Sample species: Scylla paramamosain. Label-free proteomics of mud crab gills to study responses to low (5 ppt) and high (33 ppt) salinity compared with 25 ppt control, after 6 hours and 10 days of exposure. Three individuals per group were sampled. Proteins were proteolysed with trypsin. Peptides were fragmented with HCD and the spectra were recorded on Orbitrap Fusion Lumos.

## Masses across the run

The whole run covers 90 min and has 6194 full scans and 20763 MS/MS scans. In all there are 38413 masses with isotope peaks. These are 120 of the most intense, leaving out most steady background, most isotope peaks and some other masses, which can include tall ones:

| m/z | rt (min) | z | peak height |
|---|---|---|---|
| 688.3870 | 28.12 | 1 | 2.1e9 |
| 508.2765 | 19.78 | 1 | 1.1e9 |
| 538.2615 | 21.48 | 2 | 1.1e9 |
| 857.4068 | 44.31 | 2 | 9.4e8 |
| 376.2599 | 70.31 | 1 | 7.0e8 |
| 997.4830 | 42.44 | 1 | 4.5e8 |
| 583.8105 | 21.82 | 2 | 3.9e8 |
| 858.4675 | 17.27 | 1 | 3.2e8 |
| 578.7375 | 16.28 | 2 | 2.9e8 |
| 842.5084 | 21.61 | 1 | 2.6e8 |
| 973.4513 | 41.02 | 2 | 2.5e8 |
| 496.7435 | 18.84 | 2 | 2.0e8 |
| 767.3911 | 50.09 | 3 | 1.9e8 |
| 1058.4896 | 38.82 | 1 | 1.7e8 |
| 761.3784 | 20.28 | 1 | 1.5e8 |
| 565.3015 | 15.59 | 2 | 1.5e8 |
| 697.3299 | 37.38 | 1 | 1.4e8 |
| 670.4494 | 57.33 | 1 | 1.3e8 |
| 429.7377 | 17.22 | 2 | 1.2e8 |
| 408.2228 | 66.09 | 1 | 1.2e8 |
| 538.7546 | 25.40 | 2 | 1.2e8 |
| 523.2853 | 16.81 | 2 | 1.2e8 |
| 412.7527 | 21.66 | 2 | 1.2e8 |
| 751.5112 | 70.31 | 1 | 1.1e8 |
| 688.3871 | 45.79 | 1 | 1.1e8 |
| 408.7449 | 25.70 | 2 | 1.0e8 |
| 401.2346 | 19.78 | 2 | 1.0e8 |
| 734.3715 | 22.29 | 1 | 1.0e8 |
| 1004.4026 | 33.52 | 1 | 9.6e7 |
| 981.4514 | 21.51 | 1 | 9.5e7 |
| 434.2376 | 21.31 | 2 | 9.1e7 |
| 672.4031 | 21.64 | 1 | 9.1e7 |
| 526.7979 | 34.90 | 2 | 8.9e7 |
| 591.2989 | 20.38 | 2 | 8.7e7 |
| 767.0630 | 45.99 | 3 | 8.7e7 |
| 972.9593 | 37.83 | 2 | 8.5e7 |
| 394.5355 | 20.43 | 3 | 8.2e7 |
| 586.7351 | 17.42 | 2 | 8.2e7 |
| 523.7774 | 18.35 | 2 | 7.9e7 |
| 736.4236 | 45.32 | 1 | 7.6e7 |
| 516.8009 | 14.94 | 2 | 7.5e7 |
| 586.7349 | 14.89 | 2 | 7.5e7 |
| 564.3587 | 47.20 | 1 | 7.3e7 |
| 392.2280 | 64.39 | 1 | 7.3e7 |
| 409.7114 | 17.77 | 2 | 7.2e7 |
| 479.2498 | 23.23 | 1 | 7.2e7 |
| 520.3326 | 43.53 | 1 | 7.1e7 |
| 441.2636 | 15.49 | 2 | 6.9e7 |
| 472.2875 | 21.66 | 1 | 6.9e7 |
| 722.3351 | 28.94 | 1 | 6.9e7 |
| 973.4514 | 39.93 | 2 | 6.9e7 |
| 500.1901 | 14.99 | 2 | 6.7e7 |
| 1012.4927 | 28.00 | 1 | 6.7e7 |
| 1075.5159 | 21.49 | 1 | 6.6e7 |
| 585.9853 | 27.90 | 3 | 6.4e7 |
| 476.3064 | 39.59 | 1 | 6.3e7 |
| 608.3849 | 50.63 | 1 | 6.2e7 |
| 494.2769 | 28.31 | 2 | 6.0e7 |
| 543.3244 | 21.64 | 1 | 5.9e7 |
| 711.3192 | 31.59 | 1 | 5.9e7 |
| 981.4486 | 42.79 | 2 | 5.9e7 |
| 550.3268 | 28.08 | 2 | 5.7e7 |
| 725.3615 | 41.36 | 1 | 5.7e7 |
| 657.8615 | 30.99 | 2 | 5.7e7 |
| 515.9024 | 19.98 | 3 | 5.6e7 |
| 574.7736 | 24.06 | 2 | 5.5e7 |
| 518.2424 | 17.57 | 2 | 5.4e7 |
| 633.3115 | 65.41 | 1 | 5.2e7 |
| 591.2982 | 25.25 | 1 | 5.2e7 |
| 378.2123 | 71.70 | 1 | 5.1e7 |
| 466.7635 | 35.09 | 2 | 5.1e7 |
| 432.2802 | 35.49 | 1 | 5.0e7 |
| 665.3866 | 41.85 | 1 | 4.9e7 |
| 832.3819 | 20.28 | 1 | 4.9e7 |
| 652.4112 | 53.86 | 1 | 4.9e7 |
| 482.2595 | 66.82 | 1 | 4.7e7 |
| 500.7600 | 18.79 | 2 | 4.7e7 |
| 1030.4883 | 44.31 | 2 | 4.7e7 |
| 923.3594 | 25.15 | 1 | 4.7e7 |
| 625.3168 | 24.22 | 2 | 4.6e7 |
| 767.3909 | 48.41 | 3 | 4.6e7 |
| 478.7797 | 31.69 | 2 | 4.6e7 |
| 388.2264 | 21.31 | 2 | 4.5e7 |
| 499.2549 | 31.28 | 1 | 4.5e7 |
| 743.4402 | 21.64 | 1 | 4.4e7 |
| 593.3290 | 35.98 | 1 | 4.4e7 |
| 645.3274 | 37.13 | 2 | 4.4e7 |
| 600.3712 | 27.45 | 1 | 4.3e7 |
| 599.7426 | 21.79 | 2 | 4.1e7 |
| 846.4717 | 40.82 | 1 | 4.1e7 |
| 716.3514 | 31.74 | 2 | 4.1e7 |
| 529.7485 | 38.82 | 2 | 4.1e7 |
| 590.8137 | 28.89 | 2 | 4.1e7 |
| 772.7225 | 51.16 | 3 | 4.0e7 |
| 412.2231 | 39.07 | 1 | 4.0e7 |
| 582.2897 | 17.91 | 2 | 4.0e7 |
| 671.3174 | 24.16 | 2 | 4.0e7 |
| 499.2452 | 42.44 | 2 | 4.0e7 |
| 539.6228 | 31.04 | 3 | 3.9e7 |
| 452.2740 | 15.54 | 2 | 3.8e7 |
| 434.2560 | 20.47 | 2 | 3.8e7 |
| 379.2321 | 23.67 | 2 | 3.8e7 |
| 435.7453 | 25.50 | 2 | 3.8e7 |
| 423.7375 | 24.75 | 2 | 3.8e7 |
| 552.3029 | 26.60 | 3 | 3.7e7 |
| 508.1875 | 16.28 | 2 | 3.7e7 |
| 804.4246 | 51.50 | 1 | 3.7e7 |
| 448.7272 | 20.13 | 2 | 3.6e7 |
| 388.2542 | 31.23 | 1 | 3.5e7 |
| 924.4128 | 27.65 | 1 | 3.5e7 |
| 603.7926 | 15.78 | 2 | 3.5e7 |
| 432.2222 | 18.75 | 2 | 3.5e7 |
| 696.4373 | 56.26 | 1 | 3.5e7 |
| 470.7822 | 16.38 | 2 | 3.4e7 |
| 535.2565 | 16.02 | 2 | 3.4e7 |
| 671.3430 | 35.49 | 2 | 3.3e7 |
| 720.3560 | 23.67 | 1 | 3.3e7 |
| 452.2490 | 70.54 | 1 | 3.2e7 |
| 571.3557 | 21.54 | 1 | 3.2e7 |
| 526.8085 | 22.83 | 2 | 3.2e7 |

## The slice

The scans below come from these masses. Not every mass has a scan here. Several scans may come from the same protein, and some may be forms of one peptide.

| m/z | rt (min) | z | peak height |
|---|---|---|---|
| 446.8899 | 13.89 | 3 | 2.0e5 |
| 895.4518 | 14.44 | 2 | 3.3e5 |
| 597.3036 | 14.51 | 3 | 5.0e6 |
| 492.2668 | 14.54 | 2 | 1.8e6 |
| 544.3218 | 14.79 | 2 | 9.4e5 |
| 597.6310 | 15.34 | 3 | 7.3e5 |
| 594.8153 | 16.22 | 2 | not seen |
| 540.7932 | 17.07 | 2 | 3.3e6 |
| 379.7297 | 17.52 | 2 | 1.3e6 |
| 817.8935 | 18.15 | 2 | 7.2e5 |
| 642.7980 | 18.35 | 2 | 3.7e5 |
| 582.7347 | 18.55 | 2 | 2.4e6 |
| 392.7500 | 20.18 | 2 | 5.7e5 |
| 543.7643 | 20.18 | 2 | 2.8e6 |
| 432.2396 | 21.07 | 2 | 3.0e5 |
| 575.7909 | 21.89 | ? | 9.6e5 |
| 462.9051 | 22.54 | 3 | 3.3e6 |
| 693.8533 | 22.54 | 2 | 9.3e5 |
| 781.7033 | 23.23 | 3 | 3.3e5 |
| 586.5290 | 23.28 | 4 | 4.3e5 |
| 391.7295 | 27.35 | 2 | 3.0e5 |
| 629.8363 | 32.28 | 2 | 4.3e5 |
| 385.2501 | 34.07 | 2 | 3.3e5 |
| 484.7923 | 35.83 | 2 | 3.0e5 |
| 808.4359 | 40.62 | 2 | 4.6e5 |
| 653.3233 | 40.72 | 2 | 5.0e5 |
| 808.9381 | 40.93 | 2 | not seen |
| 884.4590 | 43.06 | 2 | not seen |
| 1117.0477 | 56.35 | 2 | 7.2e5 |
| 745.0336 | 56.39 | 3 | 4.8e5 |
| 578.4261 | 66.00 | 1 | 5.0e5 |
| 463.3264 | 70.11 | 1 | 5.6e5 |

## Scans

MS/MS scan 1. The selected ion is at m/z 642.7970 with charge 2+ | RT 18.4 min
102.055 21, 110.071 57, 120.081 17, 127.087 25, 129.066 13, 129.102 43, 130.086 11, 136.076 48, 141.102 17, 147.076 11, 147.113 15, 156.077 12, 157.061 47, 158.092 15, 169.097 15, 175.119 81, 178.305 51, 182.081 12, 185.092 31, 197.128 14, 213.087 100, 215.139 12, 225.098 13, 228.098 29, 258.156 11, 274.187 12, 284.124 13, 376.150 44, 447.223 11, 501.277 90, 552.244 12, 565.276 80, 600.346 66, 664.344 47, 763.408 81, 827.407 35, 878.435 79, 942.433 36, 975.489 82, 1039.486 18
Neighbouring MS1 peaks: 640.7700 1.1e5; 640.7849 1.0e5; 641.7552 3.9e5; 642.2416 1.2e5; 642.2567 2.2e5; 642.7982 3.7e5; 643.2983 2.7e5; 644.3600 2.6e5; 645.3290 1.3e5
Leading candidate: SSAPDYVGSM[+15.9949]VR (confident)
From: Uncharacterized protein (O3P69_019719, A0AAW0T121)
Fragment annotation:
102.055 21 = ?, 110.071 57 = ?, 120.081 17 = ?, 127.087 25 = ?, 129.066 13 = ?, 129.102 43 = ?, 130.086 11 = ?, 136.076 48 = imm. Y, 141.102 17 = ?, 147.076 11 = a2, 147.113 15 = ?, 156.077 12 = ?, 157.061 47 = b2-H2O, 158.092 15 = y1-NH3, 169.097 15 = ?, 175.119 81 = y1, 178.305 51 = ?, 182.081 12 = ?, 185.092 31 = ?, 197.128 14 = ?, 213.087 100 = ?, 215.139 12 = ?, 225.098 13 = ?, 228.098 29 = b3-H2O, 258.156 11 = ?, 274.187 12 = y2, 284.124 13 = internal APD, 376.150 44 = internal PDY, 447.223 11 = ?, 501.277 90 = y5-CH4SO, 552.244 12 = ?, 565.276 80 = y5, 600.346 66 = y6-CH4SO, 664.344 47 = y6, 763.408 81 = y7-CH4SO, 827.407 35 = y7, 878.435 79 = y8-CH4SO, 942.433 36 = y8, 975.489 82 = y9-CH4SO, 1039.486 18 = y9

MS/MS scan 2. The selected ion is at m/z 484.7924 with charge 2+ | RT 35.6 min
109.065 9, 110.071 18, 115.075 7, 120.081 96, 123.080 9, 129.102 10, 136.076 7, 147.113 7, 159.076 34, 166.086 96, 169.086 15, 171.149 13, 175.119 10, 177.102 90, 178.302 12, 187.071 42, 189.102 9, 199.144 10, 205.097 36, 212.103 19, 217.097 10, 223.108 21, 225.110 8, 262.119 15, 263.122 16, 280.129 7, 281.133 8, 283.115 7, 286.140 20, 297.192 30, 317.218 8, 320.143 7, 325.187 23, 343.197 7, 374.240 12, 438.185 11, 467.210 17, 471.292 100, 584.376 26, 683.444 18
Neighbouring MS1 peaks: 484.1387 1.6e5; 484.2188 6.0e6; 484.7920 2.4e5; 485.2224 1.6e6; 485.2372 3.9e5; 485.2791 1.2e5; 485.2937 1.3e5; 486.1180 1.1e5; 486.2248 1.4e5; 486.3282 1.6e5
Leading candidate: DAVVLPGGLK (confident)
From: DJ-1/PfpI domain-containing protein (O3P69_004579, A0AAW0UG84)
Fragment annotation:
109.065 9 = ?, 110.071 18 = ?, 115.075 7 = ?, 120.081 96 = ?, 123.080 9 = ?, 129.102 10 = y1-H2O, 136.076 7 = ?, 147.113 7 = y1, 159.076 34 = a2, 166.086 96 = ?, 169.086 15 = ?, 171.149 13 = ?, 175.119 10 = ?, 177.102 90 = ?, 178.302 12 = ?, 187.071 42 = b2, 189.102 9 = ?, 199.144 10 = ?, 205.097 36 = ?, 212.103 19 = internal PGG, 217.097 10 = ?, 223.108 21 = ?, 225.110 8 = ?, 262.119 15 = ?, 263.122 16 = ?, 280.129 7 = ?, 281.133 8 = ?, 283.115 7 = ?, 286.140 20 = b3, 297.192 30 = ?, 317.218 8 = y3, 320.143 7 = ?, 325.187 23 = internal LPGG, 343.197 7 = ?, 374.240 12 = y4, 438.185 11 = ?, 467.210 17 = ?, 471.292 100 = y5, 584.376 26 = y6, 683.444 18 = y7

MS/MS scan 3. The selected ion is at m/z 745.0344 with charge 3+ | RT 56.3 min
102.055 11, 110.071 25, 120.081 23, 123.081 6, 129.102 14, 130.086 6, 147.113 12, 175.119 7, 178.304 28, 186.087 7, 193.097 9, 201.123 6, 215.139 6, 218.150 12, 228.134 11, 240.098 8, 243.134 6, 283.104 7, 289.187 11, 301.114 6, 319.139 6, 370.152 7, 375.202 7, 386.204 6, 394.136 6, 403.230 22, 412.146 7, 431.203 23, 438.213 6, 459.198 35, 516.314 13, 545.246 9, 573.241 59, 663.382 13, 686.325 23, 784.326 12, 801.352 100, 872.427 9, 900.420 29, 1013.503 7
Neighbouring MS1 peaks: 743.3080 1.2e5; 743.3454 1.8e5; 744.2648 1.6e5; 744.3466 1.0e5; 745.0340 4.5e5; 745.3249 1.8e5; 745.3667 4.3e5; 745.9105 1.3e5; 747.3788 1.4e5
Leading candidate: LGEHNIDVLEGNEQFINAAK + a sodium ion in place of a proton (+21.982 Da) (site open) (fairly confident)
From: Trypsin (P00761, Sus scrofa), a common contaminant
Fragment annotation:
102.055 11 = imm. E, 110.071 25 = imm. H, 120.081 23 = imm. F, 123.081 6 = ?, 129.102 14 = y1-H2O, 130.086 6 = y1-NH3, 147.113 12 = y1, 175.119 7 = ?, 178.304 28 = ?, 186.087 7 = internal NA, 193.097 9 = ?, 201.123 6 = y2-NH3, 215.139 6 = internal LE-CO, 218.150 12 = y2, 228.134 11 = internal NI, 240.098 8 = ?, 243.134 6 = internal LE, 283.104 7 = internal EGN-H2O, 289.187 11 = y3, 301.114 6 = internal EGN, 319.139 6 = ?, 370.152 7 = ?, 375.202 7 = internal FIN, 386.204 6 = y4-NH3, 394.136 6 = ?, 403.230 22 = y4, 412.146 7 = ?, 431.203 23 = a4, 438.213 6 = ?, 459.198 35 = b4, 516.314 13 = y5, 545.246 9 = a5, 573.241 59 = b5, 663.382 13 = y6, 686.325 23 = b6, 784.326 12 = b7-NH3, 801.352 100 = b7, 872.427 9 = a8, 900.420 29 = b8, 1013.503 7 = b9

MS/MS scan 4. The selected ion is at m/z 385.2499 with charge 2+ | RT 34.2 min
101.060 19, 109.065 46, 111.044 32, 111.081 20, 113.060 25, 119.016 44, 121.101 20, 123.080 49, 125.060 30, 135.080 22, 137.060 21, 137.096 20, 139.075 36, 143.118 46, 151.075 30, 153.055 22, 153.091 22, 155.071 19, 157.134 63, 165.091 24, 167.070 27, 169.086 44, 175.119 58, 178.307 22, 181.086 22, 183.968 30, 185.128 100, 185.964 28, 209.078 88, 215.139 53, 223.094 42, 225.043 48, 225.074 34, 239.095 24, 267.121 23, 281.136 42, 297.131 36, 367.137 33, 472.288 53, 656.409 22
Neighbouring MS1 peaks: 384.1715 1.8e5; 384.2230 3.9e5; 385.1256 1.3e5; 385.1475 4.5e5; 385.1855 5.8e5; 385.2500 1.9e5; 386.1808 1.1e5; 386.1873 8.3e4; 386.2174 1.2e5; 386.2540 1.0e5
Leading candidate: IALPSLR (fairly confident)
From: Cytochrome c oxidase subunit 2 (COX2, C1KGZ2)
Fragment annotation:
101.060 19 = ?, 109.065 46 = ?, 111.044 32 = ?, 111.081 20 = ?, 113.060 25 = ?, 119.016 44 = ?, 121.101 20 = ?, 123.080 49 = ?, 125.060 30 = ?, 135.080 22 = ?, 137.060 21 = ?, 137.096 20 = ?, 139.075 36 = ?, 143.118 46 = ?, 151.075 30 = ?, 153.055 22 = ?, 153.091 22 = ?, 155.071 19 = ?, 157.134 63 = a2, 165.091 24 = ?, 167.070 27 = ?, 169.086 44 = ?, 175.119 58 = y1, 178.307 22 = ?, 181.086 22 = ?, 183.968 30 = ?, 185.128 100 = b2, 185.964 28 = ?, 209.078 88 = ?, 215.139 53 = ?, 223.094 42 = ?, 225.043 48 = ?, 225.074 34 = ?, 239.095 24 = ?, 267.121 23 = ?, 281.136 42 = ?, 297.131 36 = ?, 367.137 33 = ?, 472.288 53 = y4, 656.409 22 = y6

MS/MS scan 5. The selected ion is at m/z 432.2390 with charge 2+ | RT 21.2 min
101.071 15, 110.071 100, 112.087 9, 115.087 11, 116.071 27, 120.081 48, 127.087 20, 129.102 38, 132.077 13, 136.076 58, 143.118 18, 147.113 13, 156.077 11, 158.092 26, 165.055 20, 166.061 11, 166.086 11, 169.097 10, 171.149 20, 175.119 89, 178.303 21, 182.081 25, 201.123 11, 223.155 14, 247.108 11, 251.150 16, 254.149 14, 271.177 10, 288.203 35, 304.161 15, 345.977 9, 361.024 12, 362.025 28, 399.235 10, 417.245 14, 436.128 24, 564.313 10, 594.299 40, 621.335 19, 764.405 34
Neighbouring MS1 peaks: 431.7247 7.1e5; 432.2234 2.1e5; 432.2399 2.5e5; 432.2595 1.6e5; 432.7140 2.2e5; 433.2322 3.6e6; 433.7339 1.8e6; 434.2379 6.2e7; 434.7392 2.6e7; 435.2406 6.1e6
Leading candidate: VGIGNTFR (tentative)
From: Peptidase S1 domain-containing protein (O3P69_014856, A0AAW0TZH5), if the peptide is right
Fragment annotation:
101.071 15 = ?, 110.071 100 = ?, 112.087 9 = imm. R-NH3, 115.087 11 = ?, 116.071 27 = ?, 120.081 48 = imm. F, 127.087 20 = ?, 129.102 38 = a2, 132.077 13 = ?, 136.076 58 = ?, 143.118 18 = ?, 147.113 13 = ?, 156.077 11 = ?, 158.092 26 = y1-NH3, 165.055 20 = ?, 166.061 11 = ?, 166.086 11 = ?, 169.097 10 = ?, 171.149 20 = ?, 175.119 89 = y1, 178.303 21 = ?, 182.081 25 = ?, 201.123 11 = ?, 223.155 14 = ?, 247.108 11 = ?, 251.150 16 = ?, 254.149 14 = ?, 271.177 10 = ?, 288.203 35 = ?, 304.161 15 = ?, 345.977 9 = ?, 361.024 12 = ?, 362.025 28 = ?, 399.235 10 = ?, 417.245 14 = ?, 436.128 24 = ?, 564.313 10 = ?, 594.299 40 = y5, 621.335 19 = ?, 764.405 34 = y7

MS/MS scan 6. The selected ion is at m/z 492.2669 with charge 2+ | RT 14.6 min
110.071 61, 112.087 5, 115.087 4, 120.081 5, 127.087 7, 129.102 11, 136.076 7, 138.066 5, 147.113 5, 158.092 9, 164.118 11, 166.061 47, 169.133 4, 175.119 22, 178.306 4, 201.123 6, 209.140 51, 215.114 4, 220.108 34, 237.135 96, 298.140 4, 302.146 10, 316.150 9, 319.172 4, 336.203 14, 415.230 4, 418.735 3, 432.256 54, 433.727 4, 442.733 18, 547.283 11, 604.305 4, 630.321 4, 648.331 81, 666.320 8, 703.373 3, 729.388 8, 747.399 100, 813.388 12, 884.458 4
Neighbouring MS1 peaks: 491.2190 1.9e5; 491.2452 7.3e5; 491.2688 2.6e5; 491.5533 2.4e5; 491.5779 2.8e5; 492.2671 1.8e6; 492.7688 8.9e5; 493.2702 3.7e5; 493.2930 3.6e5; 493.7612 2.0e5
Leading candidate: VHVTDLSGR (confident)
From: 40S ribosomal protein S14 (O3P69_011331, A0AAW0SJN3)
Fragment annotation:
110.071 61 = imm. H, 112.087 5 = imm. R-NH3, 115.087 4 = ?, 120.081 5 = ?, 127.087 7 = ?, 129.102 11 = ?, 136.076 7 = ?, 138.066 5 = ?, 147.113 5 = ?, 158.092 9 = y1-NH3, 164.118 11 = ?, 166.061 47 = ?, 169.133 4 = ?, 175.119 22 = y1, 178.306 4 = ?, 201.123 6 = internal VT, 209.140 51 = a2, 215.114 4 = y2-NH3, 220.108 34 = ?, 237.135 96 = b2, 298.140 4 = internal VTD-H2O, 302.146 10 = y3-NH3, 316.150 9 = internal VTD, 319.172 4 = y3, 336.203 14 = b3, 415.230 4 = y4-NH3, 418.735 3 = ?, 432.256 54 = y4, 433.727 4 = y8-H2O++, 442.733 18 = y8++, 547.283 11 = y5, 604.305 4 = ?, 630.321 4 = y6-H2O, 648.331 81 = y6, 666.320 8 = ?, 703.373 3 = ?, 729.388 8 = y7-H2O, 747.399 100 = y7, 813.388 12 = ?, 884.458 4 = y8

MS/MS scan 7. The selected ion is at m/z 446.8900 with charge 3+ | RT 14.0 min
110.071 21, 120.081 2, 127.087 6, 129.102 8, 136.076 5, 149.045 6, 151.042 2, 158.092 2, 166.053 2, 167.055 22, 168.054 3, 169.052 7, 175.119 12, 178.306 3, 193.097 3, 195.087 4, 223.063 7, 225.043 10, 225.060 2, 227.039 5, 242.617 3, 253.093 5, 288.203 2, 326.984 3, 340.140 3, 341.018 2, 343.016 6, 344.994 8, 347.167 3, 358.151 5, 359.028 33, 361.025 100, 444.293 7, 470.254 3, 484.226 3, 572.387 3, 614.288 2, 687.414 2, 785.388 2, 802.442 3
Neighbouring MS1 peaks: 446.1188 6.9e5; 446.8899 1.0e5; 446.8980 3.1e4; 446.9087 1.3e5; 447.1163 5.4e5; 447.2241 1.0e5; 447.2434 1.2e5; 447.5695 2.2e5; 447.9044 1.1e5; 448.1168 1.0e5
Leading candidate: HGYPVTSIHGDR (confident)
From: RNA helicase (O3P69_019169, A0AAW0SWR5)
Fragment annotation:
110.071 21 = imm. H, 120.081 2 = ?, 127.087 6 = ?, 129.102 8 = ?, 136.076 5 = imm. Y, 149.045 6 = ?, 151.042 2 = ?, 158.092 2 = y1-NH3, 166.053 2 = ?, 167.055 22 = ?, 168.054 3 = ?, 169.052 7 = ?, 175.119 12 = y1, 178.306 3 = ?, 193.097 3 = ?, 195.087 4 = b2, 223.063 7 = ?, 225.043 10 = ?, 225.060 2 = ?, 227.039 5 = ?, 242.617 3 = y4++, 253.093 5 = ?, 288.203 2 = ?, 326.984 3 = ?, 340.140 3 = b3-H2O, 341.018 2 = ?, 343.016 6 = ?, 344.994 8 = ?, 347.167 3 = y3, 358.151 5 = b3, 359.028 33 = ?, 361.025 100 = ?, 444.293 7 = ?, 470.254 3 = ?, 484.226 3 = y4, 572.387 3 = ?, 614.288 2 = ?, 687.414 2 = ?, 785.388 2 = y7, 802.442 3 = ?

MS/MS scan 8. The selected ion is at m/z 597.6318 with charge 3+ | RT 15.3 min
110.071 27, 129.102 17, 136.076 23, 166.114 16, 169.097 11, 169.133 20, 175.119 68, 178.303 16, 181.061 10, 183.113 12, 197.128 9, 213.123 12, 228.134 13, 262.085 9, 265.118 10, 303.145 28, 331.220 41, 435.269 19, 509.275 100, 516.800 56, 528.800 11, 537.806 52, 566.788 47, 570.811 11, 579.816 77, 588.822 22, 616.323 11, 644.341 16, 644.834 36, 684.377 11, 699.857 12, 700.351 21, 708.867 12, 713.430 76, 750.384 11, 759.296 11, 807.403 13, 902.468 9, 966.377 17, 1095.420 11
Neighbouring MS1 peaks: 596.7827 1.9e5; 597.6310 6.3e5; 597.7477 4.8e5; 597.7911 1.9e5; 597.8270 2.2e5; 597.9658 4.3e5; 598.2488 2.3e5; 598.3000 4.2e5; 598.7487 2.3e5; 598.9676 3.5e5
Leading candidate: INM[+15.9949]QGVN[+0.9840]SQTGVVDRR (confident)
From: UBC core domain-containing protein (O3P69_019331, A0AAW0SVC0)
Fragment annotation:
110.071 27 = ?, 129.102 17 = ?, 136.076 23 = ?, 166.114 16 = y2++, 169.097 11 = ?, 169.133 20 = ?, 175.119 68 = y1, 178.303 16 = ?, 181.061 10 = ?, 183.113 12 = ?, 197.128 9 = ?, 213.123 12 = ?, 228.134 13 = b2, 262.085 9 = ?, 265.118 10 = ?, 303.145 28 = ?, 331.220 41 = y2, 435.269 19 = ?, 509.275 100 = y9++, 516.800 56 = ?, 528.800 11 = ?, 537.806 52 = ?, 566.788 47 = y10++, 570.811 11 = ?, 579.816 77 = ?, 588.822 22 = ?, 616.323 11 = y11++, 644.341 16 = ?, 644.834 36 = y12++, 684.377 11 = y6-NH3, 699.857 12 = y13-H2O++, 700.351 21 = y13-NH3++, 708.867 12 = y13++, 713.430 76 = ?, 750.384 11 = ?, 759.296 11 = ?, 807.403 13 = ?, 902.468 9 = ?, 966.377 17 = ?, 1095.420 11 = ?

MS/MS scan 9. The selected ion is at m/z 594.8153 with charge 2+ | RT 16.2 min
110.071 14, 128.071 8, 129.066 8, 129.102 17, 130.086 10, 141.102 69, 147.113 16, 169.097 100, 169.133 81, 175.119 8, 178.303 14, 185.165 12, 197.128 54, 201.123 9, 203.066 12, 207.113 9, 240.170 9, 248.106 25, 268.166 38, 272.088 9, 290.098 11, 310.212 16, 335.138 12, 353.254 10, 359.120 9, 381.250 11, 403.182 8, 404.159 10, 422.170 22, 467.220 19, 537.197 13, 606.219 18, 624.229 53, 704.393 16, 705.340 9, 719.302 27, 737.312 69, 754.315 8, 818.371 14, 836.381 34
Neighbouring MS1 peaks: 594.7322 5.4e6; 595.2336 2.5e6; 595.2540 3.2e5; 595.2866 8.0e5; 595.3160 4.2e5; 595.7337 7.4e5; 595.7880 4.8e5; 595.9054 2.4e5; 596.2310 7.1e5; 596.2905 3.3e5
Leading candidate: GAENIAQSATVK (fairly confident)
From: DJ-1/PfpI domain-containing protein (O3P69_004579, A0AAW0UG84)
Fragment annotation:
110.071 14 = ?, 128.071 8 = ?, 129.066 8 = b2, 129.102 17 = y1-H2O, 130.086 10 = y1-NH3, 141.102 69 = ?, 147.113 16 = y1, 169.097 100 = ?, 169.133 81 = ?, 175.119 8 = ?, 178.303 14 = ?, 185.165 12 = ?, 197.128 54 = ?, 201.123 9 = ?, 203.066 12 = ?, 207.113 9 = ?, 240.170 9 = ?, 248.106 25 = ?, 268.166 38 = ?, 272.088 9 = ?, 290.098 11 = ?, 310.212 16 = ?, 335.138 12 = ?, 353.254 10 = ?, 359.120 9 = ?, 381.250 11 = ?, 403.182 8 = ?, 404.159 10 = ?, 422.170 22 = ?, 467.220 19 = b5-H2O, 537.197 13 = ?, 606.219 18 = ?, 624.229 53 = ?, 704.393 16 = y7, 705.340 9 = ?, 719.302 27 = ?, 737.312 69 = ?, 754.315 8 = ?, 818.371 14 = ?, 836.381 34 = ?

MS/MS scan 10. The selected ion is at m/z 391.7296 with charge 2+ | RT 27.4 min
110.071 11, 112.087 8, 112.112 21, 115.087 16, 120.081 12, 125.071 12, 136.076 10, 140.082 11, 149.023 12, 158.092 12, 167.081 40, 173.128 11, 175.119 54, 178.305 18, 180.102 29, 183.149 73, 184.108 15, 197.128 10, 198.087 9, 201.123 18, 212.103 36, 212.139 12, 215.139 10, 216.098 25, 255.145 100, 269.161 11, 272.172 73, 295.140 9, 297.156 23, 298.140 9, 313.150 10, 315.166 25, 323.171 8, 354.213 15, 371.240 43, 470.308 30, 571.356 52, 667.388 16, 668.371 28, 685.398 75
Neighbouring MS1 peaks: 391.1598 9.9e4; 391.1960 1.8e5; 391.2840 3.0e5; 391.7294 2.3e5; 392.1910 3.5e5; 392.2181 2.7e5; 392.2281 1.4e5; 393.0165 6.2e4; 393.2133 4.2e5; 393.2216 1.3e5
Leading candidate: PNTVVPR (confident)
From: UBC core domain-containing protein (O3P69_019331, A0AAW0SVC0)
Fragment annotation:
110.071 11 = ?, 112.087 8 = imm. R-NH3, 112.112 21 = ?, 115.087 16 = ?, 120.081 12 = ?, 125.071 12 = ?, 136.076 10 = ?, 140.082 11 = ?, 149.023 12 = ?, 158.092 12 = y1-NH3, 167.081 40 = ?, 173.128 11 = internal TV-CO, 175.119 54 = y1, 178.305 18 = ?, 180.102 29 = ?, 183.149 73 = ?, 184.108 15 = a2, 197.128 10 = internal VP, 198.087 9 = internal NT-H2O, 201.123 18 = internal TV, 212.103 36 = b2, 212.139 12 = ?, 215.139 10 = ?, 216.098 25 = internal NT, 255.145 100 = y2-NH3, 269.161 11 = ?, 272.172 73 = y2, 295.140 9 = b3-H2O, 297.156 23 = internal NTV-H2O, 298.140 9 = ?, 313.150 10 = b3, 315.166 25 = internal NTV, 323.171 8 = ?, 354.213 15 = y3-NH3, 371.240 43 = y3, 470.308 30 = y4, 571.356 52 = y5, 667.388 16 = y6-H2O, 668.371 28 = y6-NH3, 685.398 75 = y6

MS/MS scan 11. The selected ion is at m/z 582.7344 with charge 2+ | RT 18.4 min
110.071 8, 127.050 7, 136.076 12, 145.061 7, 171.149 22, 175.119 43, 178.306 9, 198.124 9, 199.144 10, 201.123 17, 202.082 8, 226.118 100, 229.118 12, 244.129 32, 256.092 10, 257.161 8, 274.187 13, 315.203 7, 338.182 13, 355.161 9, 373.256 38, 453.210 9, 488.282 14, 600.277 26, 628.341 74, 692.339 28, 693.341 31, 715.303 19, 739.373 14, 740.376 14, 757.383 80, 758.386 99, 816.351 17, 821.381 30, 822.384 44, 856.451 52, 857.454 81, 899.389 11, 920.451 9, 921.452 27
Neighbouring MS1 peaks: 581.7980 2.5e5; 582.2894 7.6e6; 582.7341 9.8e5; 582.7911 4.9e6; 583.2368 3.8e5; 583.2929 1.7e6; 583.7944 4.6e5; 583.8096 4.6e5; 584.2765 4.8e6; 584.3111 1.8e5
Leading candidate: SNM[+15.9949]TDFDRY (fairly confident)
From: Large ribosomal subunit protein eL14 (O3P69_011383, A0AAW0T5G2)
Fragment annotation:
110.071 8 = ?, 127.050 7 = ?, 136.076 12 = imm. Y, 145.061 7 = ?, 171.149 22 = ?, 175.119 43 = ?, 178.306 9 = ?, 198.124 9 = ?, 199.144 10 = ?, 201.123 17 = ?, 202.082 8 = b2, 226.118 100 = ?, 229.118 12 = ?, 244.129 32 = ?, 256.092 10 = ?, 257.161 8 = ?, 274.187 13 = ?, 315.203 7 = ?, 338.182 13 = y2, 355.161 9 = ?, 373.256 38 = ?, 453.210 9 = y3, 488.282 14 = ?, 600.277 26 = y4, 628.341 74 = ?, 692.339 28 = ?, 693.341 31 = ?, 715.303 19 = y5, 739.373 14 = ?, 740.376 14 = ?, 757.383 80 = ?, 758.386 99 = ?, 816.351 17 = y6, 821.381 30 = ?, 822.384 44 = ?, 856.451 52 = ?, 857.454 81 = ?, 899.389 11 = y7-CH4SO, 920.451 9 = ?, 921.452 27 = ?

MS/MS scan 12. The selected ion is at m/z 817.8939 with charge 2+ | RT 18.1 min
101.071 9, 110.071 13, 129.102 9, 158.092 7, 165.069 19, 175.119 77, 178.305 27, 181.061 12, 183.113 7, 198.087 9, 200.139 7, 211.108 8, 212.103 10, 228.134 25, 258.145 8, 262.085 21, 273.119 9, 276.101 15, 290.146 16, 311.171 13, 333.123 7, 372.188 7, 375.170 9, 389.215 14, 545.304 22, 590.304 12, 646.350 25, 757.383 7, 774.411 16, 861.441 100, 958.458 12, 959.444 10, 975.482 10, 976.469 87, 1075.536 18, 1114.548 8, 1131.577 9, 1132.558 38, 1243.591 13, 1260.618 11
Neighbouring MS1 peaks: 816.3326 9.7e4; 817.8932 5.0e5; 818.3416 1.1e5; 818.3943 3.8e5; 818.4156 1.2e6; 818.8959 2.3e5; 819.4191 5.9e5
Leading candidate: INM[+15.9949]QGVN[+0.9840]SQTGVVDR (confident)
From: UBC core domain-containing protein (O3P69_019331, A0AAW0SVC0)
Fragment annotation:
101.071 9 = imm. Q, 110.071 13 = ?, 129.102 9 = ?, 158.092 7 = y1-NH3, 165.069 19 = ?, 175.119 77 = y1, 178.305 27 = ?, 181.061 12 = ?, 183.113 7 = ?, 198.087 9 = ?, 200.139 7 = a2, 211.108 8 = b2-NH3, 212.103 10 = ?, 228.134 25 = b2, 258.145 8 = internal TGV, 262.085 21 = internal NM[+15.9949], 273.119 9 = y2-NH3, 276.101 15 = internal M[+15.9949]Q, 290.146 16 = y2, 311.171 13 = b3-CH4SO, 333.123 7 = internal M[+15.9949]QG, 372.188 7 = y3-NH3, 375.170 9 = b3, 389.215 14 = y3, 545.304 22 = y5, 590.304 12 = ?, 646.350 25 = y6, 757.383 7 = y7-NH3, 774.411 16 = y7, 861.441 100 = y8, 958.458 12 = y9-H2O, 959.444 10 = y9-NH3, 975.482 10 = ?, 976.469 87 = y9, 1075.536 18 = y10, 1114.548 8 = y11-H2O, 1131.577 9 = ?, 1132.558 38 = y11, 1243.591 13 = y12-NH3, 1260.618 11 = y12

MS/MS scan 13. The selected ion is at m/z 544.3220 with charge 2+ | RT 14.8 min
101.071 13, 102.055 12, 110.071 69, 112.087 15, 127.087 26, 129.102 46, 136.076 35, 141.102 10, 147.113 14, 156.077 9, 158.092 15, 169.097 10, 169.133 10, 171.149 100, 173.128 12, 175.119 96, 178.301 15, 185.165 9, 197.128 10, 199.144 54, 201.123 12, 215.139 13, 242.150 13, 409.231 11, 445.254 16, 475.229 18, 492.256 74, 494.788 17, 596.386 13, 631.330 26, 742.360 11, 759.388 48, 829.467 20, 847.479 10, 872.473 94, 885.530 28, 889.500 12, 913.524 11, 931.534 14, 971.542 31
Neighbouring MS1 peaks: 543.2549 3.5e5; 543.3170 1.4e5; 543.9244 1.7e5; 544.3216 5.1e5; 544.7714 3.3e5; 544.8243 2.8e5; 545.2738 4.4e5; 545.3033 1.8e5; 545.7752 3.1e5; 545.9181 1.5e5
Leading candidate: VVLQRPGYR (confident)
From: Large ribosomal subunit protein uL5 (O3P69_017626, A0AAW0TYL4)
Fragment annotation:
101.071 13 = imm. Q, 102.055 12 = ?, 110.071 69 = ?, 112.087 15 = imm. R-NH3, 127.087 26 = ?, 129.102 46 = ?, 136.076 35 = imm. Y, 141.102 10 = ?, 147.113 14 = ?, 156.077 9 = ?, 158.092 15 = y1-NH3, 169.097 10 = ?, 169.133 10 = ?, 171.149 100 = a2, 173.128 12 = ?, 175.119 96 = y1, 178.301 15 = ?, 185.165 9 = ?, 197.128 10 = ?, 199.144 54 = b2, 201.123 12 = ?, 215.139 13 = ?, 242.150 13 = internal LQ, 409.231 11 = ?, 445.254 16 = y7++, 475.229 18 = y4-NH3, 492.256 74 = y4, 494.788 17 = y8++, 596.386 13 = b5, 631.330 26 = y5-NH3, 742.360 11 = ?, 759.388 48 = y6-NH3, 829.467 20 = ?, 847.479 10 = ?, 872.473 94 = y7-NH3, 885.530 28 = a8, 889.500 12 = y7, 913.524 11 = b8, 931.534 14 = ?, 971.542 31 = y8-NH3

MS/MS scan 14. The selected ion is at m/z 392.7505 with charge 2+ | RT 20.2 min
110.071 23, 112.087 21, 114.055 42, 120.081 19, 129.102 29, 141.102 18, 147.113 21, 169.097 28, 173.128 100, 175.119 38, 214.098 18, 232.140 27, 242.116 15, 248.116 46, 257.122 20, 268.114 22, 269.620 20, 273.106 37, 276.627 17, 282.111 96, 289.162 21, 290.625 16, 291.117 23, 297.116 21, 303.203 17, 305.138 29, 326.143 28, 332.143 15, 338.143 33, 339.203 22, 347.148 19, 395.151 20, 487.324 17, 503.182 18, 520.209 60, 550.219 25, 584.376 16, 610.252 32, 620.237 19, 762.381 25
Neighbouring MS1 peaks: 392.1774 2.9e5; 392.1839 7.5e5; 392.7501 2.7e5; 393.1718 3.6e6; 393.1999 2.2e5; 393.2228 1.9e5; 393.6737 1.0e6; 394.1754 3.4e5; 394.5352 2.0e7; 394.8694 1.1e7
Leading candidate: TVPALGVK (leaning)
From: Cytochrome c oxidase subunit 2 (COX2, C1KGZ2), if the peptide is right
Fragment annotation:
110.071 23 = ?, 112.087 21 = ?, 114.055 42 = ?, 120.081 19 = ?, 129.102 29 = y1-H2O, 141.102 18 = ?, 147.113 21 = y1, 169.097 28 = ?, 173.128 100 = a2, 175.119 38 = ?, 214.098 18 = ?, 232.140 27 = ?, 242.116 15 = ?, 248.116 46 = ?, 257.122 20 = ?, 268.114 22 = ?, 269.620 20 = ?, 273.106 37 = ?, 276.627 17 = ?, 282.111 96 = ?, 289.162 21 = ?, 290.625 16 = ?, 291.117 23 = ?, 297.116 21 = ?, 303.203 17 = y3, 305.138 29 = ?, 326.143 28 = ?, 332.143 15 = ?, 338.143 33 = ?, 339.203 22 = ?, 347.148 19 = ?, 395.151 20 = ?, 487.324 17 = y5, 503.182 18 = ?, 520.209 60 = ?, 550.219 25 = ?, 584.376 16 = y6, 610.252 32 = ?, 620.237 19 = ?, 762.381 25 = ?

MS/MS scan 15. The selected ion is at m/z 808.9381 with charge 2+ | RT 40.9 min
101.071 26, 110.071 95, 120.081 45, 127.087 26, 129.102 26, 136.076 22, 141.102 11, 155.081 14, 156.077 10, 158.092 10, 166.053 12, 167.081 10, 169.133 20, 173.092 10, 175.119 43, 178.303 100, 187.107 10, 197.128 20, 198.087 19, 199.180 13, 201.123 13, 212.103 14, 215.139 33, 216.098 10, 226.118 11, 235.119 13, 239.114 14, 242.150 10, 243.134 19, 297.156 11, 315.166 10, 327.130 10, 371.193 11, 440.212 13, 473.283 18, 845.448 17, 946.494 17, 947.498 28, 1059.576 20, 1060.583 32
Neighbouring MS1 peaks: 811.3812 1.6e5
Leading candidate: LEQSVITAATEGLQR as its M+1 isotope (confident)
From: TROVE domain-containing protein (O3P69_015974, A0AAW0T9C8)
Fragment annotation:
101.071 26 = imm. Q, 110.071 95 = ?, 120.081 45 = ?, 127.087 26 = ?, 129.102 26 = ?, 136.076 22 = ?, 141.102 11 = ?, 155.081 14 = ?, 156.077 10 = ?, 158.092 10 = y1-NH3, 166.053 12 = ?, 167.081 10 = ?, 169.133 20 = ?, 173.092 10 = ?, 175.119 43 = y1, 178.303 100 = ?, 187.107 10 = ?, 197.128 20 = ?, 198.087 19 = ?, 199.180 13 = ?, 201.123 13 = ?, 212.103 14 = ?, 215.139 33 = a2, 216.098 10 = ?, 226.118 11 = ?, 235.119 13 = ?, 239.114 14 = ?, 242.150 10 = ?, 243.134 19 = b2, 297.156 11 = internal QSV-H2O, 315.166 10 = internal QSV, 327.130 10 = ?, 371.193 11 = b3, 440.212 13 = b4-H2O, 473.283 18 = y4, 845.448 17 = y8, 946.494 17 = y9, 947.498 28 = y9 M+1, 1059.576 20 = y10, 1060.583 32 = y10 M+1

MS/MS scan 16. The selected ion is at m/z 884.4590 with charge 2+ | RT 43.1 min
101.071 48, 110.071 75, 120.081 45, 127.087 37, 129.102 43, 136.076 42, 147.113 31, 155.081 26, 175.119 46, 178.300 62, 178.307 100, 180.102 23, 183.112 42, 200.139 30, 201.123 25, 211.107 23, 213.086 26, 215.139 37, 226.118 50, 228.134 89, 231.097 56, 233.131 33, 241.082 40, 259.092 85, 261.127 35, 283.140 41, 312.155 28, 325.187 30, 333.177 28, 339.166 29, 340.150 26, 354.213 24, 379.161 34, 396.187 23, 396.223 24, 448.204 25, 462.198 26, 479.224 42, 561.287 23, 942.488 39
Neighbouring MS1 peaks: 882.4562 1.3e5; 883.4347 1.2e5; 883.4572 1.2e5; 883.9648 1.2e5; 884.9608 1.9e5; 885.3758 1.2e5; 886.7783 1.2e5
Leading candidate: EEVQVQLGPQVLDGEK (fairly confident)
From: 40S ribosomal protein S14 (O3P69_011331, A0AAW0SJN3)
Fragment annotation:
101.071 48 = imm. Q, 110.071 75 = ?, 120.081 45 = ?, 127.087 37 = ?, 129.102 43 = y1-H2O, 136.076 42 = ?, 147.113 31 = y1, 155.081 26 = ?, 175.119 46 = ?, 178.300 62 = ?, 178.307 100 = ?, 180.102 23 = ?, 183.112 42 = ?, 200.139 30 = ?, 201.123 25 = ?, 211.107 23 = ?, 213.086 26 = ?, 215.139 37 = ?, 226.118 50 = ?, 228.134 89 = ?, 231.097 56 = a2, 233.131 33 = ?, 241.082 40 = b2-H2O, 259.092 85 = b2, 261.127 35 = ?, 283.140 41 = internal GPQ, 312.155 28 = ?, 325.187 30 = internal PQV, 333.177 28 = y3, 339.166 29 = ?, 340.150 26 = b3-H2O, 354.213 24 = ?, 379.161 34 = ?, 396.187 23 = ?, 396.223 24 = internal QLGP, 448.204 25 = y4, 462.198 26 = ?, 479.224 42 = ?, 561.287 23 = y5, 942.488 39 = y9

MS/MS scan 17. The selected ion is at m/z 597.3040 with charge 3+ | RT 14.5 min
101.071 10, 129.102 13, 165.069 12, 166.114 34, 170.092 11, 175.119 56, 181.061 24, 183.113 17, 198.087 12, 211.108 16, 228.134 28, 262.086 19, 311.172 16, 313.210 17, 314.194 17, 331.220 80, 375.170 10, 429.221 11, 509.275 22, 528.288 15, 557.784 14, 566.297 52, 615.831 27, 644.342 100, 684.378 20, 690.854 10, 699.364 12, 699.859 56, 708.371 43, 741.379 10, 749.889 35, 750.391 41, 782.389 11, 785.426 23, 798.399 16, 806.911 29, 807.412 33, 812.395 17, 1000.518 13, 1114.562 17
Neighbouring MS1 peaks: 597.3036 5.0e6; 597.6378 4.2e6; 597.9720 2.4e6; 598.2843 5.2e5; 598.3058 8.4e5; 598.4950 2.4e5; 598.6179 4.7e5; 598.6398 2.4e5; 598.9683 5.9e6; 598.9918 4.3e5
Relative to scan 8, the neutral mass is about 0.98 Da lighter. The peaks in common include that scan's b2, y1, y2, y2++ and y9++. Moved by the same mass, divided by the ion's charge: scan 8's y10++ to 566.297, y11++ to 615.831, y12++ to 644.342, y13++ to 708.371.
Leading candidate: INM[+15.9949]QGVNSQTGVVDRR (confident)
From: UBC core domain-containing protein (O3P69_019331, A0AAW0SVC0)
Fragment annotation:
101.071 10 = imm. Q, 129.102 13 = ?, 165.069 12 = ?, 166.114 34 = y2++, 170.092 11 = ?, 175.119 56 = y1, 181.061 24 = ?, 183.113 17 = ?, 198.087 12 = ?, 211.108 16 = b2-NH3, 228.134 28 = b2, 262.086 19 = internal NM[+15.9949], 311.172 16 = b3-CH4SO, 313.210 17 = y2-H2O, 314.194 17 = y2-NH3, 331.220 80 = y2, 375.170 10 = b3, 429.221 11 = y3-NH3, 509.275 22 = y9++, 528.288 15 = y4-NH3, 557.784 14 = y10-NH3++, 566.297 52 = y10++, 615.831 27 = y11++, 644.342 100 = y12++, 684.378 20 = y6-NH3, 690.854 10 = ?, 699.364 12 = y13-H2O++, 699.859 56 = y13-NH3++, 708.371 43 = y13++, 741.379 10 = ?, 749.889 35 = ?, 750.391 41 = ?, 782.389 11 = ?, 785.426 23 = y7-NH3, 798.399 16 = ?, 806.911 29 = ?, 807.412 33 = ?, 812.395 17 = ?, 1000.518 13 = y9-NH3, 1114.562 17 = y10-NH3

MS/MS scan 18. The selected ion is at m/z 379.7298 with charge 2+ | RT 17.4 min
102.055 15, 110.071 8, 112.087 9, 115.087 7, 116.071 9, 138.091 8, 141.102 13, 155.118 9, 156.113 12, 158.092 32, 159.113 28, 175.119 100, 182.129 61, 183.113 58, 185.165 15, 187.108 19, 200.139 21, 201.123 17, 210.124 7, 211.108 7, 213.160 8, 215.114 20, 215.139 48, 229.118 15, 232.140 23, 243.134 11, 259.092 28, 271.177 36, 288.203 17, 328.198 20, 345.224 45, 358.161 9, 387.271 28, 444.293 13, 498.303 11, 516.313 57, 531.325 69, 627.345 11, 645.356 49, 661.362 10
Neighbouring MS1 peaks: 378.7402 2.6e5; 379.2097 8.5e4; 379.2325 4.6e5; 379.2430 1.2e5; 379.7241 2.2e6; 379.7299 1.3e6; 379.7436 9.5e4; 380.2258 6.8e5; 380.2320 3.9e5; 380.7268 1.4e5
Leading candidate: QVSVLGR (confident)
From: UBC core domain-containing protein (O3P69_019331, A0AAW0SVC0)
Fragment annotation:
102.055 15 = ?, 110.071 8 = ?, 112.087 9 = imm. R-NH3, 115.087 7 = ?, 116.071 9 = ?, 138.091 8 = ?, 141.102 13 = ?, 155.118 9 = ?, 156.113 12 = ?, 158.092 32 = y1-NH3, 159.113 28 = ?, 175.119 100 = y1, 182.129 61 = ?, 183.113 58 = ?, 185.165 15 = ?, 187.108 19 = ?, 200.139 21 = a2, 201.123 17 = ?, 210.124 7 = b2-H2O, 211.108 7 = b2-NH3, 213.160 8 = ?, 215.114 20 = y2-NH3, 215.139 48 = ?, 229.118 15 = ?, 232.140 23 = y2, 243.134 11 = ?, 259.092 28 = ?, 271.177 36 = ?, 288.203 17 = ?, 328.198 20 = y3-NH3, 345.224 45 = y3, 358.161 9 = ?, 387.271 28 = ?, 444.293 13 = y4, 498.303 11 = ?, 516.313 57 = ?, 531.325 69 = y5, 627.345 11 = ?, 645.356 49 = ?, 661.362 10 = ?

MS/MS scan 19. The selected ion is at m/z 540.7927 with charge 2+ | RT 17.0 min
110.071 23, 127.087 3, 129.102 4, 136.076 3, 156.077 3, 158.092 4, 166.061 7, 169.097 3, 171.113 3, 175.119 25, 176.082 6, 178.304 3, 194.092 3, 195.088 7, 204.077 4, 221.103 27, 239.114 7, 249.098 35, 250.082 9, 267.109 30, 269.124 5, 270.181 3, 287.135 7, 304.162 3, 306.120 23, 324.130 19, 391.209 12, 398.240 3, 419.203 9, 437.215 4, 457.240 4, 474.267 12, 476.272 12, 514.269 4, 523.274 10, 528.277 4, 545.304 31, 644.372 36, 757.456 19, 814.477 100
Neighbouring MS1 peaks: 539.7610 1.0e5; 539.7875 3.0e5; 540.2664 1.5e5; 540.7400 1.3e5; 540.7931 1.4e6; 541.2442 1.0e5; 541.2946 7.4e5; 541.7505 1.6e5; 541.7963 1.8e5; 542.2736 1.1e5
Leading candidate: EHGLVAGIER (confident)
From: Large ribosomal subunit protein eL27 (O3P69_004447, A0AAW0UHJ3)
Fragment annotation:
110.071 23 = imm. H, 127.087 3 = ?, 129.102 4 = ?, 136.076 3 = ?, 156.077 3 = ?, 158.092 4 = y1-NH3, 166.061 7 = ?, 169.097 3 = ?, 171.113 3 = internal GL, 175.119 25 = y1, 176.082 6 = ?, 178.304 3 = ?, 194.092 3 = ?, 195.088 7 = internal HG, 204.077 4 = ?, 221.103 27 = ?, 239.114 7 = a2, 249.098 35 = b2-H2O, 250.082 9 = ?, 267.109 30 = b2, 269.124 5 = ?, 270.181 3 = internal GLV, 287.135 7 = y2-NH3, 304.162 3 = y2, 306.120 23 = b3-H2O, 324.130 19 = b3, 391.209 12 = ?, 398.240 3 = ?, 419.203 9 = b4-H2O, 437.215 4 = b4, 457.240 4 = y4-NH3, 474.267 12 = y4, 476.272 12 = y9++, 514.269 4 = ?, 523.274 10 = ?, 528.277 4 = y5-NH3, 545.304 31 = y5, 644.372 36 = y6, 757.456 19 = y7, 814.477 100 = y8

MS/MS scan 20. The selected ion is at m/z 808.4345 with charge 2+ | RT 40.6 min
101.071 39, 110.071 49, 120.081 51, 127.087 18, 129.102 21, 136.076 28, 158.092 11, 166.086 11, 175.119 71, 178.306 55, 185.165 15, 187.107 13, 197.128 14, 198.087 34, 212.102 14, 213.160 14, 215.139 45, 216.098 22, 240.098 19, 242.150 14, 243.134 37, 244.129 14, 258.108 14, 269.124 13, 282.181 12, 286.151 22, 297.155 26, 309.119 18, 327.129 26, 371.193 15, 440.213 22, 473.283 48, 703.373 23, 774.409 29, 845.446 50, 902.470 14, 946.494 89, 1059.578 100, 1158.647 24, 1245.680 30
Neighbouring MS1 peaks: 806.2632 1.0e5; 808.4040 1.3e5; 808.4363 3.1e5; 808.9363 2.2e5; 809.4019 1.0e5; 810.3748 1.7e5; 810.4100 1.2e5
Leading candidate: LEQSVITAATEGLQR (confident)
From: TROVE domain-containing protein (O3P69_015974, A0AAW0T9C8)
Fragment annotation:
101.071 39 = imm. Q, 110.071 49 = ?, 120.081 51 = ?, 127.087 18 = ?, 129.102 21 = ?, 136.076 28 = ?, 158.092 11 = y1-NH3, 166.086 11 = ?, 175.119 71 = y1, 178.306 55 = ?, 185.165 15 = internal VI-CO, 187.107 13 = internal SV, 197.128 14 = ?, 198.087 34 = internal QS-H2O, 212.102 14 = ?, 213.160 14 = internal VI, 215.139 45 = a2, 216.098 22 = internal QS, 240.098 19 = internal EQ-H2O, 242.150 14 = internal LQ, 243.134 37 = b2, 244.129 14 = internal TAA, 258.108 14 = internal EQ, 269.124 13 = ?, 282.181 12 = ?, 286.151 22 = y2-NH3, 297.155 26 = ?, 309.119 18 = ?, 327.129 26 = ?, 371.193 15 = b3, 440.213 22 = b4-H2O, 473.283 48 = y4, 703.373 23 = y6, 774.409 29 = y7, 845.446 50 = y8, 902.470 14 = ?, 946.494 89 = y9, 1059.578 100 = y10, 1158.647 24 = y11, 1245.680 30 = y12

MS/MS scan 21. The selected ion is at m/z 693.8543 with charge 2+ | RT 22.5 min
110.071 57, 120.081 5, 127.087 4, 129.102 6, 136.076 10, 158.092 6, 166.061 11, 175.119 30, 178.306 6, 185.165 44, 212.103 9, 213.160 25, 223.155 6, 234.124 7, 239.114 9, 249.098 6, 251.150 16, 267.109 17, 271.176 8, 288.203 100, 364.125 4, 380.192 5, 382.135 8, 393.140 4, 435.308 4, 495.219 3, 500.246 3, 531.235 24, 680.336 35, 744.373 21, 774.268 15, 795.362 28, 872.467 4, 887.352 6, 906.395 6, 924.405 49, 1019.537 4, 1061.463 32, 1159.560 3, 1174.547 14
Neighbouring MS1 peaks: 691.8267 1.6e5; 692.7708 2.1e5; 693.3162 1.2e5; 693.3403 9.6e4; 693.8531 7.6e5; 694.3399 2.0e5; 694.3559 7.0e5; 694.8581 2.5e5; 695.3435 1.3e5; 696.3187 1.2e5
Leading candidate: VIIHEDYNDLR (confident)
From: Peptidase S1 domain-containing protein (O3P69_014856, A0AAW0TZH5)
Fragment annotation:
110.071 57 = imm. H, 120.081 5 = ?, 127.087 4 = ?, 129.102 6 = ?, 136.076 10 = imm. Y, 158.092 6 = y1-NH3, 166.061 11 = ?, 175.119 30 = y1, 178.306 6 = ?, 185.165 44 = a2, 212.103 9 = ?, 213.160 25 = b2, 223.155 6 = internal IH-CO, 234.124 7 = ?, 239.114 9 = internal HE-CO, 249.098 6 = internal HE-H2O, 251.150 16 = internal IH, 267.109 17 = internal HE, 271.176 8 = y2-NH3, 288.203 100 = y2, 364.125 4 = internal HED-H2O, 380.192 5 = internal IHE, 382.135 8 = internal HED, 393.140 4 = internal DYN, 435.308 4 = ?, 495.219 3 = internal IHED, 500.246 3 = y4-NH3, 531.235 24 = y8++, 680.336 35 = y5, 744.373 21 = ?, 774.268 15 = ?, 795.362 28 = y6, 872.467 4 = ?, 887.352 6 = ?, 906.395 6 = y7-H2O, 924.405 49 = y7, 1019.537 4 = ?, 1061.463 32 = y8, 1159.560 3 = ?, 1174.547 14 = y9

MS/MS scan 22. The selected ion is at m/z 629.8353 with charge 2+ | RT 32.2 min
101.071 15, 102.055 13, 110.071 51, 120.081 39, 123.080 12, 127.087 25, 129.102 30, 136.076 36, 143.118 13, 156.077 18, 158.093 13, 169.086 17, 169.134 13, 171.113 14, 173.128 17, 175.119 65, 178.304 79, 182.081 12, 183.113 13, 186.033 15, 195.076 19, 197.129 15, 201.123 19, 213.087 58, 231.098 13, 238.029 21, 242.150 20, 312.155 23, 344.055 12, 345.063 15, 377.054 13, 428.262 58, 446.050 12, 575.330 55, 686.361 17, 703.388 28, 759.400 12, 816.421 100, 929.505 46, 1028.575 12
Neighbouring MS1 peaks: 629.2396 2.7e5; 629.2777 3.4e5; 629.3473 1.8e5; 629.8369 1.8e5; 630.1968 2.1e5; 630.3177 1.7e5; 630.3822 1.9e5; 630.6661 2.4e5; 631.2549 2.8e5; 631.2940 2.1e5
Leading candidate: ETVIGEVNIER (confident)
From: TROVE domain-containing protein (O3P69_015974, A0AAW0T9C8)
Fragment annotation:
101.071 15 = ?, 102.055 13 = a1, 110.071 51 = ?, 120.081 39 = ?, 123.080 12 = ?, 127.087 25 = ?, 129.102 30 = ?, 136.076 36 = ?, 143.118 13 = ?, 156.077 18 = ?, 158.093 13 = y1-NH3, 169.086 17 = ?, 169.134 13 = ?, 171.113 14 = ?, 173.128 17 = ?, 175.119 65 = y1, 178.304 79 = ?, 182.081 12 = ?, 183.113 13 = ?, 186.033 15 = ?, 195.076 19 = ?, 197.129 15 = ?, 201.123 19 = ?, 213.087 58 = b2-H2O, 231.098 13 = b2, 238.029 21 = ?, 242.150 20 = ?, 312.155 23 = b3-H2O, 344.055 12 = ?, 345.063 15 = ?, 377.054 13 = ?, 428.262 58 = ?, 446.050 12 = ?, 575.330 55 = ?, 686.361 17 = ?, 703.388 28 = ?, 759.400 12 = y6, 816.421 100 = y7, 929.505 46 = y8, 1028.575 12 = y9

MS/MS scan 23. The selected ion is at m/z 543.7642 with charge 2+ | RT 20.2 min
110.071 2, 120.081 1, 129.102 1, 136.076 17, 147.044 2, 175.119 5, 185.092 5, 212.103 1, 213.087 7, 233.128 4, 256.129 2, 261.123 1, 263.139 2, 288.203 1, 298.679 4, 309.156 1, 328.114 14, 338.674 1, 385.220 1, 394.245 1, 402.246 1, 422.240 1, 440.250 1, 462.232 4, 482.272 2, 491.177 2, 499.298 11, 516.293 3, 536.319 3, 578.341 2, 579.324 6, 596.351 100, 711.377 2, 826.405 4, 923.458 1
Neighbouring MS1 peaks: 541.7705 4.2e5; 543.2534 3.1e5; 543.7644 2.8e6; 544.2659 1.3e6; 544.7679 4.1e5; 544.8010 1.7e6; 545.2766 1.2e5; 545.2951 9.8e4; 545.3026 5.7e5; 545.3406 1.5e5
Leading candidate: YPDDPPNIR (confident)
From: UBC core domain-containing protein (O3P69_019331, A0AAW0SVC0)
Fragment annotation:
110.071 2 = ?, 120.081 1 = ?, 129.102 1 = ?, 136.076 17 = imm. Y, 147.044 2 = ?, 175.119 5 = y1, 185.092 5 = internal PD-CO, 212.103 1 = internal PN, 213.087 7 = internal PD, 233.128 4 = a2, 256.129 2 = ?, 261.123 1 = b2, 263.139 2 = ?, 288.203 1 = y2, 298.679 4 = y5++, 309.156 1 = internal PPN, 328.114 14 = internal PDD, 338.674 1 = ?, 385.220 1 = y3-NH3, 394.245 1 = ?, 402.246 1 = y3, 422.240 1 = internal PPNI, 440.250 1 = ?, 462.232 4 = y8++, 482.272 2 = y4-NH3, 491.177 2 = b4, 499.298 11 = y4, 516.293 3 = ?, 536.319 3 = ?, 578.341 2 = ?, 579.324 6 = y5-NH3, 596.351 100 = y5, 711.377 2 = y6, 826.405 4 = y7, 923.458 1 = y8

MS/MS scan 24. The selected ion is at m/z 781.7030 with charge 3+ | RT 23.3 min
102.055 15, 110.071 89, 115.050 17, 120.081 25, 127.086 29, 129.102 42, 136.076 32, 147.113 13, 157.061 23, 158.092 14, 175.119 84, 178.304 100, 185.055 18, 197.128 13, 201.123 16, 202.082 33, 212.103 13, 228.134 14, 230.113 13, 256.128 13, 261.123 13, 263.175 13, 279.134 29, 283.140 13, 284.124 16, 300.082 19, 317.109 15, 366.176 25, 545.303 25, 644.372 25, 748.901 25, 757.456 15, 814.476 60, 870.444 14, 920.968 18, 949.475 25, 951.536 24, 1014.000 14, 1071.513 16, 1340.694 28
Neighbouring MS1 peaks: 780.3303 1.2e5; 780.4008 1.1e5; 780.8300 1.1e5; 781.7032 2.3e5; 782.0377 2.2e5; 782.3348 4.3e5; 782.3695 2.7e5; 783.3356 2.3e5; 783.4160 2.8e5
Against scan 19, this peptide measures about 1262.52 Da heavier. Recurring here: scan 19's y1, y5, y6, y7 and y8.
Leading candidate: SNDEGTQDRPYEHGLVAGIER (confident)
From: Large ribosomal subunit protein eL27 (O3P69_004447, A0AAW0UHJ3)
Fragment annotation:
102.055 15 = imm. E, 110.071 89 = imm. H, 115.050 17 = ?, 120.081 25 = ?, 127.086 29 = ?, 129.102 42 = ?, 136.076 32 = imm. Y, 147.113 13 = ?, 157.061 23 = ?, 158.092 14 = y1-NH3, 175.119 84 = y1, 178.304 100 = ?, 185.055 18 = b2-NH3, 197.128 13 = ?, 201.123 16 = ?, 202.082 33 = b2, 212.103 13 = internal TQ-H2O, 228.134 14 = internal VAG, 230.113 13 = internal TQ, 256.128 13 = ?, 261.123 13 = internal PY, 263.175 13 = ?, 279.134 29 = ?, 283.140 13 = ?, 284.124 16 = ?, 300.082 19 = b3-NH3, 317.109 15 = b3, 366.176 25 = ?, 545.303 25 = y5, 644.372 25 = y6, 748.901 25 = y13++, 757.456 15 = y7, 814.476 60 = y8, 870.444 14 = y15++, 920.968 18 = y16++, 949.475 25 = y17++, 951.536 24 = y9, 1014.000 14 = y18++, 1071.513 16 = y19++, 1340.694 28 = y12

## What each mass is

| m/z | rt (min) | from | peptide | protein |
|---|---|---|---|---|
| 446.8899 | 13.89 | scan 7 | HGYPVTSIHGDR | RNA helicase (A0AAW0SWR5) |
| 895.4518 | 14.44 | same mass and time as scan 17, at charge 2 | INM[+15.9949]QGVNSQTGVVDRR | UBC core domain-containing protein (A0AAW0SVC0) |
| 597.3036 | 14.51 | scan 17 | INM[+15.9949]QGVNSQTGVVDRR | UBC core domain-containing protein (A0AAW0SVC0) |
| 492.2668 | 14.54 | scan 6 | VHVTDLSGR | 40S ribosomal protein S14 (A0AAW0SJN3) |
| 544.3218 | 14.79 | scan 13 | VVLQRPGYR | Large ribosomal subunit protein uL5 (A0AAW0TYL4) |
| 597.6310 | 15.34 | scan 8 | INM[+15.9949]QGVN[+0.9840]SQTGVVDRR | UBC core domain-containing protein (A0AAW0SVC0) |
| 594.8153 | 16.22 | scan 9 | GAENIAQSATVK | DJ-1/PfpI domain-containing protein (A0AAW0UG84) |
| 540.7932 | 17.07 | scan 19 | EHGLVAGIER | Large ribosomal subunit protein eL27 (A0AAW0UHJ3) |
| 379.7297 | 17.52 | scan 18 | QVSVLGR | UBC core domain-containing protein (A0AAW0SVC0) |
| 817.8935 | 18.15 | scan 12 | INM[+15.9949]QGVN[+0.9840]SQTGVVDR | UBC core domain-containing protein (A0AAW0SVC0) |
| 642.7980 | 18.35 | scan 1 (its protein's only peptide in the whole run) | SSAPDYVGSM[+15.9949]VR | Uncharacterized protein (A0AAW0T121) (rests on one peptide) |
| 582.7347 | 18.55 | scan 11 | SNM[+15.9949]TDFDRY | Large ribosomal subunit protein eL14 (A0AAW0T5G2) |
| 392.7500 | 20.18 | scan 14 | TVPALGVK (uncertain) | COX2, if the peptide is right |
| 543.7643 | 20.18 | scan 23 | YPDDPPNIR | UBC core domain-containing protein (A0AAW0SVC0) |
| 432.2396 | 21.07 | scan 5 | VGIGNTFR (uncertain) | Peptidase S1 domain-containing protein (A0AAW0TZH5), if the peptide is right |
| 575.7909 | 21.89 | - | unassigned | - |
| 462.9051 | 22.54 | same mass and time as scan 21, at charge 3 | VIIHEDYNDLR | Peptidase S1 domain-containing protein (A0AAW0TZH5) |
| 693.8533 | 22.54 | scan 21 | VIIHEDYNDLR | Peptidase S1 domain-containing protein (A0AAW0TZH5) |
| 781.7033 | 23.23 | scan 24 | SNDEGTQDRPYEHGLVAGIER | Large ribosomal subunit protein eL27 (A0AAW0UHJ3) |
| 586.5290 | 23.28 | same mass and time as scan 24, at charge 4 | SNDEGTQDRPYEHGLVAGIER | Large ribosomal subunit protein eL27 (A0AAW0UHJ3) |
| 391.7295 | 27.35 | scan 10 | PNTVVPR | UBC core domain-containing protein (A0AAW0SVC0) |
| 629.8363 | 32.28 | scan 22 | ETVIGEVNIER | TROVE domain-containing protein (A0AAW0T9C8) |
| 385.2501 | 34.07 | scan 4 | IALPSLR | COX2 |
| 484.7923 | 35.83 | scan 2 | DAVVLPGGLK | DJ-1/PfpI domain-containing protein (A0AAW0UG84) |
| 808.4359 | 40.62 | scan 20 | LEQSVITAATEGLQR | TROVE domain-containing protein (A0AAW0T9C8) |
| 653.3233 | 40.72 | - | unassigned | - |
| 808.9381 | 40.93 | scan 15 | LEQSVITAATEGLQR as its M+1 isotope | TROVE domain-containing protein (A0AAW0T9C8) |
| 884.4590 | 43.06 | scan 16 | EEVQVQLGPQVLDGEK | 40S ribosomal protein S14 (A0AAW0SJN3) |
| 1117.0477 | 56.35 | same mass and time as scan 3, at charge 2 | LGEHNIDVLEGNEQFINAAK, carrying a sodium ion in place of a proton (+21.982 Da) at an undetermined site | Trypsin (P00761) of Sus scrofa, a contaminant |
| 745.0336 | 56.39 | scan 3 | LGEHNIDVLEGNEQFINAAK plus a sodium ion in place of a proton (+21.982 Da), site not determined | Trypsin (P00761) of Sus scrofa, a contaminant |
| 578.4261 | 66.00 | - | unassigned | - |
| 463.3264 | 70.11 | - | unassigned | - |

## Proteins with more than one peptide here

- Scans 2 and 9: 2 peptides of DJ-1/PfpI domain-containing protein (O3P69_004579, A0AAW0UG84). These scans cover residues 17-38 of its 138 residues.
- Scans 6 and 16: 2 peptides of 40S ribosomal protein S14 (O3P69_011331, A0AAW0SJN3). These scans cover residues 11-26 and 42-50 of its 160 residues.
- Scans 8, 10, 12, 17, 18 and 23: 5 peptides of UBC core domain-containing protein (O3P69_019331, A0AAW0SVC0). These scans cover residues 4-10, 72-80 and 85-107 of its 142 residues.
- Scans 15, 20 and 22: 2 peptides of TROVE domain-containing protein (O3P69_015974, A0AAW0T9C8). These scans cover residues 502-512 and 532-546 of its 617 residues.
- Scans 19 and 24: 2 peptides of Large ribosomal subunit protein eL27 (O3P69_004447, A0AAW0UHJ3). These scans cover residues 28-48 of its 137 residues.